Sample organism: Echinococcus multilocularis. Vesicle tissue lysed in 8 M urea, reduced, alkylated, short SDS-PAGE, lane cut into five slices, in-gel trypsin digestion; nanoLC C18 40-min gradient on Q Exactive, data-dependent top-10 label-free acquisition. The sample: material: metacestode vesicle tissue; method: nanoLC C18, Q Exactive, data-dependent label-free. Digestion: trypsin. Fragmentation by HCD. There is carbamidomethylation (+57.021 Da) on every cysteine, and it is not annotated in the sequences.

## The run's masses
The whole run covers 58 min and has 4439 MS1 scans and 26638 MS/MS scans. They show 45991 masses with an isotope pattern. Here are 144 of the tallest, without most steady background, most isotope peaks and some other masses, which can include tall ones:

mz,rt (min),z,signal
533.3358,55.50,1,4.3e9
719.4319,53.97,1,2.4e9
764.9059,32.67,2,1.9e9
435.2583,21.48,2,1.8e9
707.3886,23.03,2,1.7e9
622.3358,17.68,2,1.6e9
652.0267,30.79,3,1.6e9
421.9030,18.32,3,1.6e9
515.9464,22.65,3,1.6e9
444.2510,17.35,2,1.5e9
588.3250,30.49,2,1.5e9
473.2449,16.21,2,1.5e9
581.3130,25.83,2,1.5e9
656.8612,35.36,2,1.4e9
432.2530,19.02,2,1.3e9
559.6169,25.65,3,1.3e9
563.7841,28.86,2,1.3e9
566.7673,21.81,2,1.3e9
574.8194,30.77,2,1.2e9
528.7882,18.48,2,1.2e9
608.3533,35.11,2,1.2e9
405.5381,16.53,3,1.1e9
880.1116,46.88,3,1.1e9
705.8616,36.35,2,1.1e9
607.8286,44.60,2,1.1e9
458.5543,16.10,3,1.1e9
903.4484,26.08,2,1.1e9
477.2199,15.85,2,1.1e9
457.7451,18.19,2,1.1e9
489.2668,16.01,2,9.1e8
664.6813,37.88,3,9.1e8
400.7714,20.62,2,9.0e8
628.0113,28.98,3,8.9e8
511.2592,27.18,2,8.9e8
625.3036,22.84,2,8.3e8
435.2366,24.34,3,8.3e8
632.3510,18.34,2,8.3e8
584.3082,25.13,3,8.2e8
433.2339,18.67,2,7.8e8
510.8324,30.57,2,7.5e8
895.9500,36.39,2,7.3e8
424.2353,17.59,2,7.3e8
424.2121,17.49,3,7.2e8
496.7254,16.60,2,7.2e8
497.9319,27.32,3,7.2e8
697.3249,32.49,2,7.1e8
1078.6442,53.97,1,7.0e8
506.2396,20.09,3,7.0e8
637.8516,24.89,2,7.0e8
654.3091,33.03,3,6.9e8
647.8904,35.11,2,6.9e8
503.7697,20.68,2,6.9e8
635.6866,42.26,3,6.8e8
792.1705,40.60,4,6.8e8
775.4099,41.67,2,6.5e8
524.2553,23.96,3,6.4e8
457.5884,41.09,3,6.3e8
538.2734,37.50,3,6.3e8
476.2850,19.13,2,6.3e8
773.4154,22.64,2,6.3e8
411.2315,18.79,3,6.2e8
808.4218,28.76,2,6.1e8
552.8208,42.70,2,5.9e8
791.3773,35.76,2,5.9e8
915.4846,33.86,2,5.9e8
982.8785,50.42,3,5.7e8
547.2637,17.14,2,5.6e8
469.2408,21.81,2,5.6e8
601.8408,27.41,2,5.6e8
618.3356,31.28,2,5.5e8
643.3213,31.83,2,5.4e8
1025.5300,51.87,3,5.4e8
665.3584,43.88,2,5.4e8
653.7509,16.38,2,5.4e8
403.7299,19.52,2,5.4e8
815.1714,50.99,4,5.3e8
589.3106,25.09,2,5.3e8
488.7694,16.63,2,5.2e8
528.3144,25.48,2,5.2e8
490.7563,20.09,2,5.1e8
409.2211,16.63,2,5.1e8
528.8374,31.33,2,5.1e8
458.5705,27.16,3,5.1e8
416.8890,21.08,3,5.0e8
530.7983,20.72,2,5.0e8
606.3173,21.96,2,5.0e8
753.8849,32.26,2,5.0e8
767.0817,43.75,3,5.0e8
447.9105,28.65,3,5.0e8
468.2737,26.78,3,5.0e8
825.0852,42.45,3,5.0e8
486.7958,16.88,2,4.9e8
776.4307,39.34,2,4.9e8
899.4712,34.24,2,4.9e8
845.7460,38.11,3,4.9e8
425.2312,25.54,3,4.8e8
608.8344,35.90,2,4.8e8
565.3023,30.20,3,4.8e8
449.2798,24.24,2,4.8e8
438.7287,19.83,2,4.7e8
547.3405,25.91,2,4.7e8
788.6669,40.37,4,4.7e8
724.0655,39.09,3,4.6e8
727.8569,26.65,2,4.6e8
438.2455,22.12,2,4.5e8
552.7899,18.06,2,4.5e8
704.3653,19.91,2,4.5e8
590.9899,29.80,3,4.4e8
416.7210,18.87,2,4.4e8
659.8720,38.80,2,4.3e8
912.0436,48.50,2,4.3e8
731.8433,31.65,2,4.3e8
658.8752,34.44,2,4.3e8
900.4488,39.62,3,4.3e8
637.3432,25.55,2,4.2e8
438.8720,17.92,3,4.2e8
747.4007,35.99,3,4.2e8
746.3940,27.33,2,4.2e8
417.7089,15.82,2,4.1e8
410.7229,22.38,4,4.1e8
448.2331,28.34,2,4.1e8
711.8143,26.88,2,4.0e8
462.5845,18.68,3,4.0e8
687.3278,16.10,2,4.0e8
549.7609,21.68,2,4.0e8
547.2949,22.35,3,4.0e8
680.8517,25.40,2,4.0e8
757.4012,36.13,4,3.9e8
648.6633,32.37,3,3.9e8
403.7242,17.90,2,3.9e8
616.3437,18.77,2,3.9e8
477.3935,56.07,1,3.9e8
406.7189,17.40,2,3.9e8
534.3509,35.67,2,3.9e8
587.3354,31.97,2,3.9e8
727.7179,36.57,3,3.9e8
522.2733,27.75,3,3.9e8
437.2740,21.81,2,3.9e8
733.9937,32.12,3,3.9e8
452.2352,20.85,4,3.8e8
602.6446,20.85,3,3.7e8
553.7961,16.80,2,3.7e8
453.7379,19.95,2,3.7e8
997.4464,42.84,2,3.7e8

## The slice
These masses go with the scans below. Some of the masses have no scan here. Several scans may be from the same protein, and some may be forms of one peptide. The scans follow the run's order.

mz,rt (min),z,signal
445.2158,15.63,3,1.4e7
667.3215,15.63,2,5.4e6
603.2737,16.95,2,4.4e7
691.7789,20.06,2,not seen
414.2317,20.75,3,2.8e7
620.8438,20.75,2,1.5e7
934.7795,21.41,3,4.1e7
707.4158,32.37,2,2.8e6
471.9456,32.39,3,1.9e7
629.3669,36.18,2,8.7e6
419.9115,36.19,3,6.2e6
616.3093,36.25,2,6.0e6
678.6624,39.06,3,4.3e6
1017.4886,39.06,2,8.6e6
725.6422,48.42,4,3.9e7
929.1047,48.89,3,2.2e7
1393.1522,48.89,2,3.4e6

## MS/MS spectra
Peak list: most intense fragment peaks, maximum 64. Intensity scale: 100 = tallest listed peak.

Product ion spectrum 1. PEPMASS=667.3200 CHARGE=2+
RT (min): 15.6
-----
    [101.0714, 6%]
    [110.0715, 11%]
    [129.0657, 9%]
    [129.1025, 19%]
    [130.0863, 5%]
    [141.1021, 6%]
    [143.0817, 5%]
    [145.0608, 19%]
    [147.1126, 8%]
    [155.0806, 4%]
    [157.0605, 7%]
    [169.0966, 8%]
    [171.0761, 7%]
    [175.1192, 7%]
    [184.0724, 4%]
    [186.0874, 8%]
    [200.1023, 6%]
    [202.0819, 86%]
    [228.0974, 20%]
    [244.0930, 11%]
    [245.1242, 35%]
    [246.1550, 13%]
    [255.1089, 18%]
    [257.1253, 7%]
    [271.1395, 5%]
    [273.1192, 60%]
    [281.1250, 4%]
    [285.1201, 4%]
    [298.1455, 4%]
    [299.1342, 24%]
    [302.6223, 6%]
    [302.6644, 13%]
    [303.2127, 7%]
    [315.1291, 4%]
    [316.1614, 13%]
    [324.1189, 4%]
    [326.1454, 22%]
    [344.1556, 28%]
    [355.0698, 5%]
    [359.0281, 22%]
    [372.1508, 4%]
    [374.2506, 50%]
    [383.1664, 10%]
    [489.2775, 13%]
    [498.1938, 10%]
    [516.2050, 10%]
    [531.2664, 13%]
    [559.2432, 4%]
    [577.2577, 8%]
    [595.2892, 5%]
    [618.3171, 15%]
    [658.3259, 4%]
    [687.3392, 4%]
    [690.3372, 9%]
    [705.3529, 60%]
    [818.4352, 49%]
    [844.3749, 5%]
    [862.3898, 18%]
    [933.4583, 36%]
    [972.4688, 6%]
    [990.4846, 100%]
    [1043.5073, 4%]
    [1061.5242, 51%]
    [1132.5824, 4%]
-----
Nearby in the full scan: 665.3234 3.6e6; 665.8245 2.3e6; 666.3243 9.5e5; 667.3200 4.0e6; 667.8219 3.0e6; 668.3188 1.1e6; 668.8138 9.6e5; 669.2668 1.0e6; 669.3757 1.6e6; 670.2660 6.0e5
Fragment matches:
101.0714: int. GA-CO
129.0657: int. GA
129.1025: y1-H2O
130.0863: y1-NH3
143.0817: int. AA
145.0608: b2
147.1126: y1
184.0724: b3-H2O
186.0874: int. GGA
200.1023: int. GAA
202.0819: b3
244.0930: int. AGD
245.1242: a4
255.1089: b4-H2O
257.1253: int. GGAA
273.1192: b4
303.2127: y2
315.1291: int. AAGD
316.1614: a5
326.1454: b5-H2O
344.1556: b5
374.2506: y3
383.1664: b6-H2O
489.2775: y4
498.1938: b7-H2O
516.2050: b7
531.2664: y10²⁺
595.2892: y12²⁺
618.3171: y5
687.3392: y6-H2O
705.3529: y6
818.4352: y7
933.4583: y8
972.4688: y9-H2O
990.4846: y9
1043.5073: y10-H2O
1061.5242: y10
Proposed peptides:
* SGGAAGDLSEDARK - 99%
Source protein: Galactose-1-phosphate uridylyltransferase (EmuJ_000689300, A0A068Y818)

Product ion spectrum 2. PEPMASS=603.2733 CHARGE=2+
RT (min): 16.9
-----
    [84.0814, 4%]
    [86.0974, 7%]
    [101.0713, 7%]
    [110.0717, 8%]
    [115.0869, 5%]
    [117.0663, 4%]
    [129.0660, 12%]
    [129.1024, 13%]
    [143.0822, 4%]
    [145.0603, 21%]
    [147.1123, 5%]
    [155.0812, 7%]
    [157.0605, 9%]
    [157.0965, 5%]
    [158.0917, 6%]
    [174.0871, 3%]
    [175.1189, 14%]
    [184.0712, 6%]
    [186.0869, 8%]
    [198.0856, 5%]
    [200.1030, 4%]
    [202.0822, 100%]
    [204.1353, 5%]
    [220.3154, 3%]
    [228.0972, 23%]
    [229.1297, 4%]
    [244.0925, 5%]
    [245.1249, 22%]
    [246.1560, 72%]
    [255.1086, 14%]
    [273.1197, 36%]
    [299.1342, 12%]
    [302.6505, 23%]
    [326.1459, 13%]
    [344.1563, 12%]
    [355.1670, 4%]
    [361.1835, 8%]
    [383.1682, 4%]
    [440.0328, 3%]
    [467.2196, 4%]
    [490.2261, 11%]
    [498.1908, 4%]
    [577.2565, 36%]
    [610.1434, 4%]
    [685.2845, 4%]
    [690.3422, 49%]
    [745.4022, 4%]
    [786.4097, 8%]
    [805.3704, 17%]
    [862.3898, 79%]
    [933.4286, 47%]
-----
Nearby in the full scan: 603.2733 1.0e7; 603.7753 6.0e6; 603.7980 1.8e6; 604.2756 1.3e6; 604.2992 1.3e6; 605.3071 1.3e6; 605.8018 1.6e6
Against scan 1, this peptide measures about 128.09 Da lighter. Shared peaks include scan 1's b2, b3, b4 and b5. Shifted by that mass: scan 1's y2 to 175.1189 (y1 here), y3 to 246.1560 (y2 here), y4 to 361.1835 (y3 here), y5 to 490.2261 (y4 here), y6 to 577.2565 (y5 here).
Fragment matches:
86.0974: L/I immonium
101.0713: int. GA-CO
115.0869: int. AA-CO
117.0663: a2
129.0660: int. GA
143.0822: int. AA
145.0603: b2
158.0917: y1-NH3
174.0871: a3
175.1189: y1
184.0712: b3-H2O
186.0869: int. GGA
200.1030: int. GAA
202.0822: b3
229.1297: y2-NH3
244.0925: int. AGD
245.1249: a4
246.1560: y2
255.1086: b4-H2O
273.1197: b4
326.1459: b5-H2O
344.1563: b5
361.1835: y3
383.1682: b6-H2O
467.2196: y9²⁺
490.2261: y4
498.1908: b7-H2O
577.2565: y5
690.3422: y6
805.3704: y7
862.3898: y8
933.4286: y9
Proposed peptides:
* SGGAAGDLSEDAR - 99%
Source protein: Galactose-1-phosphate uridylyltransferase (EmuJ_000689300, A0A068Y818)

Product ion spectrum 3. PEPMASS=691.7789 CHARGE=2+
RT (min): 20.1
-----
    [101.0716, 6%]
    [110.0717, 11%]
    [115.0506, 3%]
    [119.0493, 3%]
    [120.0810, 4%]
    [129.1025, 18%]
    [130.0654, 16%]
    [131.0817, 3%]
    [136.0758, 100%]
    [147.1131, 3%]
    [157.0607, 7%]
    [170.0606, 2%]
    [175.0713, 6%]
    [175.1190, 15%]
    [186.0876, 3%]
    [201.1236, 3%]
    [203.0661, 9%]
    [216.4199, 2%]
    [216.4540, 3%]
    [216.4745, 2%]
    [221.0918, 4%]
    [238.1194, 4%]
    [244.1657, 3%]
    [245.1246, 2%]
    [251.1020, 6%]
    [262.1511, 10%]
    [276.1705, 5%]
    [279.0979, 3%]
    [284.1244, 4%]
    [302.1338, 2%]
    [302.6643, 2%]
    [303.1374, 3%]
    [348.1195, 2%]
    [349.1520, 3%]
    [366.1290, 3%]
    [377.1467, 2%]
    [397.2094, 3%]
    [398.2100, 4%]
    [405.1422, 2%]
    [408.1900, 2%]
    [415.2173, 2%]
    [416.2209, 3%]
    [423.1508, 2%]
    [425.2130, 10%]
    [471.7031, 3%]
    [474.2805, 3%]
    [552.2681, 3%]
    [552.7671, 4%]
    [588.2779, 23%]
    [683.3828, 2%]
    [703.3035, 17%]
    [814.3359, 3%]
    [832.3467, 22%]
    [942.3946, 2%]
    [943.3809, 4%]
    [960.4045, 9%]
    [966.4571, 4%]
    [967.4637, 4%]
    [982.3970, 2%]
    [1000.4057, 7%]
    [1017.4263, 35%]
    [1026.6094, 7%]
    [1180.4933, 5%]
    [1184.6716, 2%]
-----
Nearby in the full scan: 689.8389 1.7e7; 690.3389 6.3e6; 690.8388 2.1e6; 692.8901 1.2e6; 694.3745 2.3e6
Fragment matches:
101.0716: Q immonium
136.0758: Y immonium
175.0713: a2
175.1190: y1
186.0876: int. GQ
203.0661: b2
221.0918: int. YG
245.1246: y2-NH3
251.1020: int. YS
262.1511: y2
279.0979: int. DY
348.1195: b3-H2O
349.1520: int. YGQ
366.1290: b3
405.1422: b4-H2O
408.1900: y3-NH3
423.1508: b4
425.2130: y3
471.7031: y7-H2O²⁺
588.2779: y4
703.3035: y5
814.3359: y6-H2O
832.3467: y6
942.3946: y7-H2O
943.3809: y7-NH3
960.4045: y7
1000.4057: y8-NH3
1017.4263: y8
1180.4933: y9
Proposed peptides:
* SDYGQEDYYSR - 99%
Source protein: Galactose-1-phosphate uridylyltransferase (EmuJ_000689300, A0A068Y818)

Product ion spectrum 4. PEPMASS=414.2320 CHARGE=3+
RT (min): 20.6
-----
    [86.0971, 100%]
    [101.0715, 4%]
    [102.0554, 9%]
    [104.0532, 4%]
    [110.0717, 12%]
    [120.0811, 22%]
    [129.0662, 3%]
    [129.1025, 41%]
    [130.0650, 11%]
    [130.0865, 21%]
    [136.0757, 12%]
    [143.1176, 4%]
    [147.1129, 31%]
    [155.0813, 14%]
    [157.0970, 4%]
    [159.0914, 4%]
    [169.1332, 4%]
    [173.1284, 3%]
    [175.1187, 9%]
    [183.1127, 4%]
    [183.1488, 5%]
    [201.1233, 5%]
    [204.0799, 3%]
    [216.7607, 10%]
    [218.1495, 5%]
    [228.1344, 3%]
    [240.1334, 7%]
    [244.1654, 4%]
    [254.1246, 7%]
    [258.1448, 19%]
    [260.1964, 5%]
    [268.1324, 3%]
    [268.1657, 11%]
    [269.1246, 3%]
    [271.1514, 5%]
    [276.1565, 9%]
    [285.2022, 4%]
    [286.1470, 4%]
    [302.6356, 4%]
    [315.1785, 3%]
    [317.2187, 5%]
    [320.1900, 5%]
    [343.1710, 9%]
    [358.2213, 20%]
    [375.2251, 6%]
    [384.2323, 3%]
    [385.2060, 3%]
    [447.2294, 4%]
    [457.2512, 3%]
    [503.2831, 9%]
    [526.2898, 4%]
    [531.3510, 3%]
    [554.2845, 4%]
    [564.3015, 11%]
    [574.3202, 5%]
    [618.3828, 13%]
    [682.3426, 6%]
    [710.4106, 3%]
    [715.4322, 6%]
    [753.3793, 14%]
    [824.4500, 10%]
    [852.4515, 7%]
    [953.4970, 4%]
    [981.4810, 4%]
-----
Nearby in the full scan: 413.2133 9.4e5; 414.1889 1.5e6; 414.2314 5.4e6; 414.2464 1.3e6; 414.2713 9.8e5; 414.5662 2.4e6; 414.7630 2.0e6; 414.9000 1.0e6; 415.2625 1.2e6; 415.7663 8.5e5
Fragment matches:
86.0971: L/I immonium
102.0554: E immonium
129.1025: y1-H2O
130.0865: y1-NH3
147.1129: y1
159.0914: W immonium
228.1344: b2
258.1448: y2-H2O
276.1565: y2
375.2251: y3
384.2323: b3
503.2831: y5
554.2845: int. NRPW
564.3015: y10²⁺
574.3202: y6
Proposed peptides:
* INRPWAGAVEK - 99%
Source protein: Galactose-1-phosphate uridylyltransferase (EmuJ_000689300, A0A068Y818)

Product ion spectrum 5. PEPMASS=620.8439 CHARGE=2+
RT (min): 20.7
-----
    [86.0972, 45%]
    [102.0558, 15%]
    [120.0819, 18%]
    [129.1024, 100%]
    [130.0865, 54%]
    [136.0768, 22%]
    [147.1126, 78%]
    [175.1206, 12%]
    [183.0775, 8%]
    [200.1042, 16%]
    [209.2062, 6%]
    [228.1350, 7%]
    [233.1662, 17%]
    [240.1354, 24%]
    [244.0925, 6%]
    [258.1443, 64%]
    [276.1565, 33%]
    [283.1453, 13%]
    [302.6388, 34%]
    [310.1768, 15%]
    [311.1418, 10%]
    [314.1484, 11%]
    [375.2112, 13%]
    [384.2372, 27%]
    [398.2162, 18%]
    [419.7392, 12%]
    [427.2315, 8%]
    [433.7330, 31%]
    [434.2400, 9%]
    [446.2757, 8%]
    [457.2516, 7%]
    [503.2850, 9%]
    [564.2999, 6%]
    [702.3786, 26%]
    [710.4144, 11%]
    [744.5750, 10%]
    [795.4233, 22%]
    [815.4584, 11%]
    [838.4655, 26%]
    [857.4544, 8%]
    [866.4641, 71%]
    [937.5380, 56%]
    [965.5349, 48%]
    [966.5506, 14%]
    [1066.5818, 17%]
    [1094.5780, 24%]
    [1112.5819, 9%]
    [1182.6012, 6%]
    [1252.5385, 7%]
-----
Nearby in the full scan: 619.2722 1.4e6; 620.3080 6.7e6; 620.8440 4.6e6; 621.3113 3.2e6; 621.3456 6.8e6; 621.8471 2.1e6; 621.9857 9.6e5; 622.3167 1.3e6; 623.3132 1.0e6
The same neutral mass as scan 4, in a different charge state and at about the same time. Shared peaks include that scan's b2, b3, y1, y2, y5 and y10²⁺.
Fragment matches:
86.0972: L/I immonium
102.0558: E immonium
129.1024: y1-H2O
130.0865: y1-NH3
147.1126: y1
200.1042: int. AGA
228.1350: b2
258.1443: y2-H2O
276.1565: y2
384.2372: b3
398.2162: b7²⁺
433.7330: b8²⁺
503.2850: y5
564.2999: y10²⁺
795.4233: b7
838.4655: a8
857.4544: y8
866.4641: b8
937.5380: a9
965.5349: b9
1066.5818: a10
1094.5780: b10
Proposed peptides:
* INRPWAGAVEK - 99%
Source protein: Galactose-1-phosphate uridylyltransferase (EmuJ_000689300, A0A068Y818)

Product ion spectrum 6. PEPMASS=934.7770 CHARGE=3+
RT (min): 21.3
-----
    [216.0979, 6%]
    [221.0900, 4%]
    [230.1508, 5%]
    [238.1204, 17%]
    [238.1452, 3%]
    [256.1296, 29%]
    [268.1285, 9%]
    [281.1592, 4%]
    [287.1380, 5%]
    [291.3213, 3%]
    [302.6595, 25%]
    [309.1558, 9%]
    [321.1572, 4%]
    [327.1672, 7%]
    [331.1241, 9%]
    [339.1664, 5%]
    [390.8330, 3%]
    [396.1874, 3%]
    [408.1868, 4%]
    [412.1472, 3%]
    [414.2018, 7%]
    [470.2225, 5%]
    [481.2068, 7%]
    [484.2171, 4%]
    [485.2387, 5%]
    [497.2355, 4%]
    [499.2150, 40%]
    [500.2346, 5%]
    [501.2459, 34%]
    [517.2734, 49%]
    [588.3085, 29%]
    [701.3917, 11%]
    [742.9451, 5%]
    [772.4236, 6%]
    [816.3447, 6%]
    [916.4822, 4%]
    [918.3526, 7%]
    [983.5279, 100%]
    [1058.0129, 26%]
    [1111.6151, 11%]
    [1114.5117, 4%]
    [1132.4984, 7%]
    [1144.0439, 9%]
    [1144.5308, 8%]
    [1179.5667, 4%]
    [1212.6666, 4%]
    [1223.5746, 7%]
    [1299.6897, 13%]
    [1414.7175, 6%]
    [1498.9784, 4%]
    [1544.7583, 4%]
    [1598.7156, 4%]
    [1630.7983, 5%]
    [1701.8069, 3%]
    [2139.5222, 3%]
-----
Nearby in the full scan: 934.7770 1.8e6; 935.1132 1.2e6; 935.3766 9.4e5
Fragment matches:
216.0979: int. SQ
230.1508: int. TK
256.1296: int. SPA
268.1285: b3-H2O
327.1672: int. PASA
331.1241: int. SAGD
339.1664: b4-H2O
497.2355: b6-H2O
499.2150: int. PASAGD
517.2734: y5
588.3085: y6
701.3917: y7
772.4236: y8
983.5279: y10
1058.0129: y21²⁺
1111.6151: y11
1144.0439: y23²⁺
1179.5667: y24²⁺
1212.6666: y12
1299.6897: y13
1414.7175: y14
1630.7983: y16
1701.8069: y17
Proposed peptides:
* TSPASAGDPTSQASEDSTKPNALAPGSTR picked at isotope +1 - 99%
Source protein: Galactose-1-phosphate uridylyltransferase (EmuJ_000689300, A0A068Y818)

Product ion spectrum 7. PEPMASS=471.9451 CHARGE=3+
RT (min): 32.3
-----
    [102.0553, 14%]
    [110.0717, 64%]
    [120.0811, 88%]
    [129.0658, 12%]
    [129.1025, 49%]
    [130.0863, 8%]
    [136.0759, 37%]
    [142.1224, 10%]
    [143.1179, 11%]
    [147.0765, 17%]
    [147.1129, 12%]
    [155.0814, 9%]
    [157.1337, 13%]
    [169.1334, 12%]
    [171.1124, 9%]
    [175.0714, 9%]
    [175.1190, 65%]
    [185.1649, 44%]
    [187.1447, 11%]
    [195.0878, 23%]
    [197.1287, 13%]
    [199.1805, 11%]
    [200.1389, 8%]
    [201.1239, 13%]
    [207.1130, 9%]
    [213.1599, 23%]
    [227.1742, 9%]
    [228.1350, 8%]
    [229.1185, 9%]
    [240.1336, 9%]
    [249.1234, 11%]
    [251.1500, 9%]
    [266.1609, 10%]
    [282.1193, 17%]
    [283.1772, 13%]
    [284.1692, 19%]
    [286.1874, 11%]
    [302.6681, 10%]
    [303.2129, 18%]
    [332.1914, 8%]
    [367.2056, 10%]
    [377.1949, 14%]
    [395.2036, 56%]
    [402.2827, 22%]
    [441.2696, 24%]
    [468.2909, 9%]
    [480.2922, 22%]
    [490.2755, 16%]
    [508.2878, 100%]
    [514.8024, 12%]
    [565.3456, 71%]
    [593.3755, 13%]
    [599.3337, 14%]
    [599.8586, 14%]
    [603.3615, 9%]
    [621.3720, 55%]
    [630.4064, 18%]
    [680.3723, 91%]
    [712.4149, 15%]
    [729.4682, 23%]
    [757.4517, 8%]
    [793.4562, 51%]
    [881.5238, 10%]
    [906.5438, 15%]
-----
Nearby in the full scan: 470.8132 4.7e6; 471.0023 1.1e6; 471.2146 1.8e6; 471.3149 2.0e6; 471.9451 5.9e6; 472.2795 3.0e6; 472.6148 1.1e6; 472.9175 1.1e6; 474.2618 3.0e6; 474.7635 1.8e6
Fragment matches:
110.0717: H immonium
136.0759: Y immonium
175.1190: y1
195.0878: b2
199.1805: int. LL-CO
201.1239: int. SL
227.1742: int. LL
229.1185: int. LD
282.1193: b3
283.1772: y4²⁺
286.1874: y2-NH3
303.2129: y2
377.1949: b4-H2O
395.2036: b4
402.2827: y3
480.2922: a5
490.2755: b5-H2O
508.2878: b5
565.3456: y4
593.3755: a6
603.3615: b6-H2O
621.3720: b6
680.3723: y5
793.4562: y6
906.5438: y7
Proposed peptides:
* HGSLLLLDYVKR - 99%
Source protein: Galactose-1-phosphate uridylyltransferase (EmuJ_000689300, A0A068Y818)

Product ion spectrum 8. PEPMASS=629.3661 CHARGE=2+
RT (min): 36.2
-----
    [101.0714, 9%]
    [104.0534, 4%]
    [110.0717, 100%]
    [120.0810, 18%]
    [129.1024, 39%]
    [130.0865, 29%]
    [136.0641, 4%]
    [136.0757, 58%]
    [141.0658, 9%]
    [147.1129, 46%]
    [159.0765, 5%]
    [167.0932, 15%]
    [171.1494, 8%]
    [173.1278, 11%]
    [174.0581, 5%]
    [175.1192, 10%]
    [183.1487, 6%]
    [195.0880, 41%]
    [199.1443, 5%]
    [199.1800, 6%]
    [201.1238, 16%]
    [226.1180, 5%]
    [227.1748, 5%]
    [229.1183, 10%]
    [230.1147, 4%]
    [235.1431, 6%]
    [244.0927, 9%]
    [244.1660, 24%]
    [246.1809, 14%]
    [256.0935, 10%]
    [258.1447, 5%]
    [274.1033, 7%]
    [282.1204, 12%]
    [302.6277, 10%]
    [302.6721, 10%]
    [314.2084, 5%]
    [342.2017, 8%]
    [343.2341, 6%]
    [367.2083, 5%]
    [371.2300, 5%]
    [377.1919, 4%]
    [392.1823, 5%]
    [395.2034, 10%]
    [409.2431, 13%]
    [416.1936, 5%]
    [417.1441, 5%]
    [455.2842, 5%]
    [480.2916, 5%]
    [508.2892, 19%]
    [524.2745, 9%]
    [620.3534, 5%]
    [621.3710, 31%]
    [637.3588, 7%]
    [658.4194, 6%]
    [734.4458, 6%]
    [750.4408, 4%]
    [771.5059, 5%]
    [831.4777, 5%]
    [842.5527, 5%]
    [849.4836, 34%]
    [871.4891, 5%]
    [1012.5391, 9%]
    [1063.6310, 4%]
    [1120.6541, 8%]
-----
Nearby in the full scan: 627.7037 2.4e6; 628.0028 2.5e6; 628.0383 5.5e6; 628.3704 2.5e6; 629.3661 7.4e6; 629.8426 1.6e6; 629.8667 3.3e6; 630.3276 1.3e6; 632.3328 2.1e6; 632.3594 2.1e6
Relative to scan 7, this peptide measures about 156.10 Da lighter. Shared peaks include that scan's b2, b3, b4, b5 and b6. Shifted by that mass: that scan's y2 to 147.1129 (y1 here), y3 to 246.1809 (y2 here), y4 to 409.2431 (y3 here), y5 to 524.2745 (y4 here), y6 to 637.3588 (y5 here).
Fragment matches:
110.0717: H immonium
129.1024: y1-H2O
130.0865: y1-NH3
136.0757: Y immonium
147.1129: y1
167.0932: a2
173.1278: int. SL-CO
195.0880: b2
199.1800: int. LL-CO
201.1238: int. SL
227.1748: int. LL
229.1183: int. LD
246.1809: y2
258.1447: int. GSL
282.1204: b3
314.2084: int. SLL
342.2017: int. LLD
367.2083: y6-NH3²⁺
371.2300: int. GSLL
377.1919: b4-H2O
392.1823: int. LDY
395.2034: b4
409.2431: y3
455.2842: int. LLLD
480.2916: y8-NH3²⁺
508.2892: b5
524.2745: y4
620.3534: precursor-H2O²⁺
621.3710: b6
637.3588: y5
734.4458: b7
750.4408: y6
831.4777: b8-H2O
849.4836: b8
1012.5391: b9
1063.6310: y9
1120.6541: y10
Proposed peptides:
* HGSLLLLDYVK - 99%
Source protein: Galactose-1-phosphate uridylyltransferase (EmuJ_000689300, A0A068Y818)

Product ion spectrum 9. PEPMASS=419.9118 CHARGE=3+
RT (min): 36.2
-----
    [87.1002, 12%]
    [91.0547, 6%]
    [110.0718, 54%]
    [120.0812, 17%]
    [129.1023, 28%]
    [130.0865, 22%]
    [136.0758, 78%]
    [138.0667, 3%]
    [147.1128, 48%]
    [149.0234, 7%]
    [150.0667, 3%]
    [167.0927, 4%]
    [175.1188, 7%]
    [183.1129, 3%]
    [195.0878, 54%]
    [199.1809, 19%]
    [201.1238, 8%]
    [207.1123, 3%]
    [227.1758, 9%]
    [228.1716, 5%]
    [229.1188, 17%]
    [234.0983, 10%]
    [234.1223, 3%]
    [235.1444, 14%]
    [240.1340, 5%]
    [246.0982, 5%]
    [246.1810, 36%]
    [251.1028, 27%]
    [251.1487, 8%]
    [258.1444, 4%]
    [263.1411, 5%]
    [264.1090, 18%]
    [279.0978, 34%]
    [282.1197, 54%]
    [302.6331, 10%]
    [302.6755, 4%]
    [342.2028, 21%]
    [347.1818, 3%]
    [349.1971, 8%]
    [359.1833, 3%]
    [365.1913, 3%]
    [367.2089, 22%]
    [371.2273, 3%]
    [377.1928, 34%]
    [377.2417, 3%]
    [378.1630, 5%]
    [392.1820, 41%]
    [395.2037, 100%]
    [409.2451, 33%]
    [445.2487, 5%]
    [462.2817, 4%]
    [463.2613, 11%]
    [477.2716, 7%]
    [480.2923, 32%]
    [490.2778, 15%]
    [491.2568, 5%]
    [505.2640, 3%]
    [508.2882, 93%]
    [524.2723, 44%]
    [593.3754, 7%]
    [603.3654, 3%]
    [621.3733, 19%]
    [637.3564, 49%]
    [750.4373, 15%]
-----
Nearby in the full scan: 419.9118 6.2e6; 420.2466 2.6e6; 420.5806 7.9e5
Same neutral mass as scan 8, in a different charge state and at about the same time. Shared peaks include that scan's b5, b6, y1, y2, y3, y4, y5 and y6.
Fragment matches:
110.0718: H immonium
129.1023: y1-H2O
130.0865: y1-NH3
136.0758: Y immonium
147.1128: y1
167.0927: a2
183.1129: int. SL-H2O
195.0878: b2
199.1809: int. LL-CO
201.1238: int. SL
227.1758: int. LL
228.1716: y2-H2O
229.1188: int. LD
235.1444: int. YV-CO
240.1340: int. GSL-H2O
246.1810: y2
251.1028: int. DY-CO
258.1444: int. GSL
263.1411: int. YV
264.1090: b3-H2O
279.0978: int. DY
282.1197: b3
342.2028: int. LLD
367.2089: y6-NH3²⁺
371.2273: int. GSLL
377.1928: b4-H2O
378.1630: int. DYV
392.1820: int. LDY
395.2037: b4
409.2451: y3
480.2923: y8-NH3²⁺
490.2778: b5-H2O
505.2640: int. LLDY
508.2882: b5
524.2723: y4
593.3754: a6
603.3654: b6-H2O
621.3733: b6
637.3564: y5
750.4373: y6
Proposed peptides:
* HGSLLLLDYVK - 99%
Source protein: Galactose-1-phosphate uridylyltransferase (EmuJ_000689300, A0A068Y818)

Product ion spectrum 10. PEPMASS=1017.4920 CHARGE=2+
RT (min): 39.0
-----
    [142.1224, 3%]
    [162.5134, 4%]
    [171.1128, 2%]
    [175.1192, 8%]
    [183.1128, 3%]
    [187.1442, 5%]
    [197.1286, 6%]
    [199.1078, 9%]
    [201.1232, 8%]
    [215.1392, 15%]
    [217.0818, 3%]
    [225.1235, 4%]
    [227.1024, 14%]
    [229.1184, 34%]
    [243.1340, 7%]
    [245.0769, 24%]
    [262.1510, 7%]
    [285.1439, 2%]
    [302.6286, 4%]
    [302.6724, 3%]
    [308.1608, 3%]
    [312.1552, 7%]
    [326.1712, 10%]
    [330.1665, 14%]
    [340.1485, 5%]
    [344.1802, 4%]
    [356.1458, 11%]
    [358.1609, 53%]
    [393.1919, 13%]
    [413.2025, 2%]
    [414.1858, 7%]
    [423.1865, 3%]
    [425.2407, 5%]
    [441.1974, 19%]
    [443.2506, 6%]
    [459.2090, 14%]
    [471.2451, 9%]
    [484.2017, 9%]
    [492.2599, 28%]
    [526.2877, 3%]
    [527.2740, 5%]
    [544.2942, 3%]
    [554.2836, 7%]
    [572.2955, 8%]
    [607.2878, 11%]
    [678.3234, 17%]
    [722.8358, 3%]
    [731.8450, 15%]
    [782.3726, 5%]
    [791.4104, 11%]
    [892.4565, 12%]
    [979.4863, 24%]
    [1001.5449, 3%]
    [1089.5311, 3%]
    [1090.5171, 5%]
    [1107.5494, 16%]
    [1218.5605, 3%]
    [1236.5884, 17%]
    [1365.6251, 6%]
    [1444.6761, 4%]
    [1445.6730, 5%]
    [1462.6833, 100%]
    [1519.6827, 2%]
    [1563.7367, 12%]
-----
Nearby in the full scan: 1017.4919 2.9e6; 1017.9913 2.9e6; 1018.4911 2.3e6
Fragment matches:
171.1128: int. TP-CO
175.1192: y1
187.1442: int. LT-CO
197.1286: int. LT-H2O
199.1078: int. TP
201.1232: a2
215.1392: int. LT
217.0818: int. DE-CO
225.1235: int. EL-H2O
227.1024: int. PE
229.1184: b2
243.1340: int. EL
245.0769: int. DE
262.1510: y2
326.1712: int. ELT-H2O
330.1665: a3
340.1485: b3-H2O
344.1802: int. ELT
356.1458: int. PEE
358.1609: b3
393.1919: y3
443.2506: a4
459.2090: int. DELT
471.2451: b4
484.2017: int. PEEQ
492.2599: y4
544.2942: a5
572.2955: b5
607.2878: y5
678.3234: y6
722.8358: y13-H2O²⁺
731.8450: y13²⁺
782.3726: y14²⁺
791.4104: y7
892.4565: y8
979.4863: y9
1089.5311: y10-H2O
1090.5171: y10-NH3
1107.5494: y10
1236.5884: y11
1365.6251: y12
1444.6761: y13-H2O
1445.6730: y13-H2O isotope
1462.6833: y13
1563.7367: y14
Proposed peptides:
* LDELTPEEQSTLADVMSR - 99%
Source protein: Galactose-1-phosphate uridylyltransferase (EmuJ_000689300, A0A068Y818)

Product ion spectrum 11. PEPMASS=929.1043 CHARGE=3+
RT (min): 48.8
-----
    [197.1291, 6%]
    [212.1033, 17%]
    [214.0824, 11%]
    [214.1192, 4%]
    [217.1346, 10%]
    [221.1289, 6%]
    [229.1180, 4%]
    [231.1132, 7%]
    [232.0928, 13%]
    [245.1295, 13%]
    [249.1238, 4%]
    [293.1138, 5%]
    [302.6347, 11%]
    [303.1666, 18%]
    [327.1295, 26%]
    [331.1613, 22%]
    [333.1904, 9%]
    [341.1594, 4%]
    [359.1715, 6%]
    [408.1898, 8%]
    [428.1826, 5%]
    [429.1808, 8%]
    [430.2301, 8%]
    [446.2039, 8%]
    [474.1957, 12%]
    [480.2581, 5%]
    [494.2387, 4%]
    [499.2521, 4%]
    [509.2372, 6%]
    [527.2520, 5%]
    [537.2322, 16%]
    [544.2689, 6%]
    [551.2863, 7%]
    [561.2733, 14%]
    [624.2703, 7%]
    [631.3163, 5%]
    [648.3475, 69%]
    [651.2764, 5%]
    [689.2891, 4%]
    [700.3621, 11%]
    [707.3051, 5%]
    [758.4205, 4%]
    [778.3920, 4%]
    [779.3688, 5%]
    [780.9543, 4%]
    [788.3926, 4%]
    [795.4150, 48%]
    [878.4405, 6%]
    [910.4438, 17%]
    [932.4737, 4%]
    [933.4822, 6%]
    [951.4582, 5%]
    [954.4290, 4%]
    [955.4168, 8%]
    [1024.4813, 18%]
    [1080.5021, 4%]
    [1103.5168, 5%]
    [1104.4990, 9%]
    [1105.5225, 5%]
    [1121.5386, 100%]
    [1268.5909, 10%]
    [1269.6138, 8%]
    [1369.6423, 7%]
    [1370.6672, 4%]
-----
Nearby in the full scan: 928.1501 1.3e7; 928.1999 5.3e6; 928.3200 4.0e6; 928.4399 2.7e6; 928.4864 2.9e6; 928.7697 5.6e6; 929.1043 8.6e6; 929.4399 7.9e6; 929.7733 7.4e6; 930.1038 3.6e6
Fragment matches:
212.1033: int. NP
214.0824: b3-H2O
214.1192: int. VN
217.1346: int. PF-CO
221.1289: int. TF-CO
231.1132: int. TF-H2O
232.0928: b3
245.1295: int. PF
249.1238: int. TF
293.1138: int. YE
303.1666: a4
327.1295: int. PND
331.1613: b4
333.1904: y3
359.1715: int. NPF
408.1898: int. PFY
430.2301: b5
474.1957: int. FPND
480.2581: y4
527.2520: b6-NH3
537.2322: int. PFYE
544.2689: b6
561.2733: y10²⁺
624.2703: int. PFYES
631.3163: y6-NH3
648.3475: y6
778.3920: y7-NH3
788.3926: b8
795.4150: y7
910.4438: y8
951.4582: b9
1024.4813: y9
1080.5021: b10
1121.5386: y10
1268.5909: b12
Proposed peptides:
* SSGVVNPFYESTFTFPNDFPAFSAR picked at isotope +1 - 99%
Source protein: Galactose-1-phosphate uridylyltransferase (EmuJ_000689300, A0A068Y818)

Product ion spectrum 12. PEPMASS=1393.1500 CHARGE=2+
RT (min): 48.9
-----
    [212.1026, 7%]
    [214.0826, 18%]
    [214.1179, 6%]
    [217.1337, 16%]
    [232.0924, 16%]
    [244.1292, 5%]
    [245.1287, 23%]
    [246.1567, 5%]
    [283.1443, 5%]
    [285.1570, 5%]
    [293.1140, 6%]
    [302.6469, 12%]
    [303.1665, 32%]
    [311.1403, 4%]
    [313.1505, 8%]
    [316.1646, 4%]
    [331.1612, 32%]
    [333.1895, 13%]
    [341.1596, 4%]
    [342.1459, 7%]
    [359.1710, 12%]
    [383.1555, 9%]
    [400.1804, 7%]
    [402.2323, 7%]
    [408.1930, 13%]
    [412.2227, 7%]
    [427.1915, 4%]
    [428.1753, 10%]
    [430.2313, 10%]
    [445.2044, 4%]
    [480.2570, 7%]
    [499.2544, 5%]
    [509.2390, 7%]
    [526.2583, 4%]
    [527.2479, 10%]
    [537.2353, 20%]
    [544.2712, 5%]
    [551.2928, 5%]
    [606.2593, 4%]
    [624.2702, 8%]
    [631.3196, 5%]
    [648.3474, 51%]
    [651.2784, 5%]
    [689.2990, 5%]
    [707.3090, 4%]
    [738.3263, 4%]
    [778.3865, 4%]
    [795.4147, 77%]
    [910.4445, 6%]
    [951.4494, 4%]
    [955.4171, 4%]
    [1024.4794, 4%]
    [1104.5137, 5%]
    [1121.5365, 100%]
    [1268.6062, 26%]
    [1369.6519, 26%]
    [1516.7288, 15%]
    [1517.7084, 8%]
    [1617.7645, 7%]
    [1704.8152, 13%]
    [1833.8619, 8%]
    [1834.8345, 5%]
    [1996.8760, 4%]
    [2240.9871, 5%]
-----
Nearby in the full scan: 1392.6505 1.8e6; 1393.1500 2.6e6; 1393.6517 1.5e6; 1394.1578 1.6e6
Fragment matches:
212.1026: int. NP
214.0826: b3-H2O
214.1179: int. VN
217.1337: int. PF-CO
232.0924: b3
244.1292: int. SGV
245.1287: int. PF
246.1567: y2
283.1443: int. FY-CO
293.1140: int. YE
303.1665: a4
311.1403: int. FY
313.1505: b4-H2O
316.1646: y3-NH3
331.1612: b4
333.1895: y3
359.1710: int. NPF
402.2323: a5
408.1930: int. PFY
412.2227: b5-H2O
430.2313: b5
480.2570: y4
526.2583: b6-H2O
527.2479: b6-NH3
537.2353: int. PFYE
544.2712: b6
551.2928: y5
624.2702: int. PFYES
631.3196: y6-NH3
648.3474: y6
778.3865: y7-NH3
795.4147: y7
910.4445: y8
951.4494: b9
1024.4794: y9
1104.5137: y10-NH3
1121.5365: y10
1268.6062: y11
1369.6519: y12
1516.7288: y13
1617.7645: y14
1704.8152: y15
1833.8619: y16
1996.8760: y17
Proposed peptides:
* SSGVVNPFYESTFTFPNDFPAFSAR picked at isotope +1 - 99%
Source protein: Galactose-1-phosphate uridylyltransferase (EmuJ_000689300, A0A068Y818)

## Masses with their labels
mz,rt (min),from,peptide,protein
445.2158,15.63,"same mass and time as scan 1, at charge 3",SGGAAGDLSEDARK,Galactose-1-phosphate uridylyltransferase (A0A068Y818)
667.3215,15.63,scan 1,SGGAAGDLSEDARK,Galactose-1-phosphate uridylyltransferase (A0A068Y818)
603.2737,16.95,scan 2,SGGAAGDLSEDAR,Galactose-1-phosphate uridylyltransferase (A0A068Y818)
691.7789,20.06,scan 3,SDYGQEDYYSR,Galactose-1-phosphate uridylyltransferase (A0A068Y818)
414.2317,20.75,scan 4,INRPWAGAVEK,Galactose-1-phosphate uridylyltransferase (A0A068Y818)
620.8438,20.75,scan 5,INRPWAGAVEK,Galactose-1-phosphate uridylyltransferase (A0A068Y818)
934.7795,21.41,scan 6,TSPASAGDPTSQASEDSTKPNALAPGSTR picked at isotope +1,Galactose-1-phosphate uridylyltransferase (A0A068Y818)
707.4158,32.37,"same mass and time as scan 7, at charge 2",HGSLLLLDYVKR,Galactose-1-phosphate uridylyltransferase (A0A068Y818)
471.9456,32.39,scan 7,HGSLLLLDYVKR,Galactose-1-phosphate uridylyltransferase (A0A068Y818)
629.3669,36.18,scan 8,HGSLLLLDYVK,Galactose-1-phosphate uridylyltransferase (A0A068Y818)
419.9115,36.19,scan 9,HGSLLLLDYVK,Galactose-1-phosphate uridylyltransferase (A0A068Y818)
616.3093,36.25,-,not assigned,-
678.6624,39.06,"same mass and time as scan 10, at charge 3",LDELTPEEQSTLADVMSR,Galactose-1-phosphate uridylyltransferase (A0A068Y818)
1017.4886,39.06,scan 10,LDELTPEEQSTLADVMSR,Galactose-1-phosphate uridylyltransferase (A0A068Y818)
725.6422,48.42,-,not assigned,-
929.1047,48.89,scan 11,SSGVVNPFYESTFTFPNDFPAFSAR picked at isotope +1,Galactose-1-phosphate uridylyltransferase (A0A068Y818)
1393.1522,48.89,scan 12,SSGVVNPFYESTFTFPNDFPAFSAR picked at isotope +1,Galactose-1-phosphate uridylyltransferase (A0A068Y818)

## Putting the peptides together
- Scans 1, 2, 3, 4, 5, 6, 7, 8, 9, 10, 11 and 12: 9 peptides of Galactose-1-phosphate uridylyltransferase (EmuJ_000689300, A0A068Y818). These scans cover residues 36-114, 208-230 and 271-288 of its 378 residues.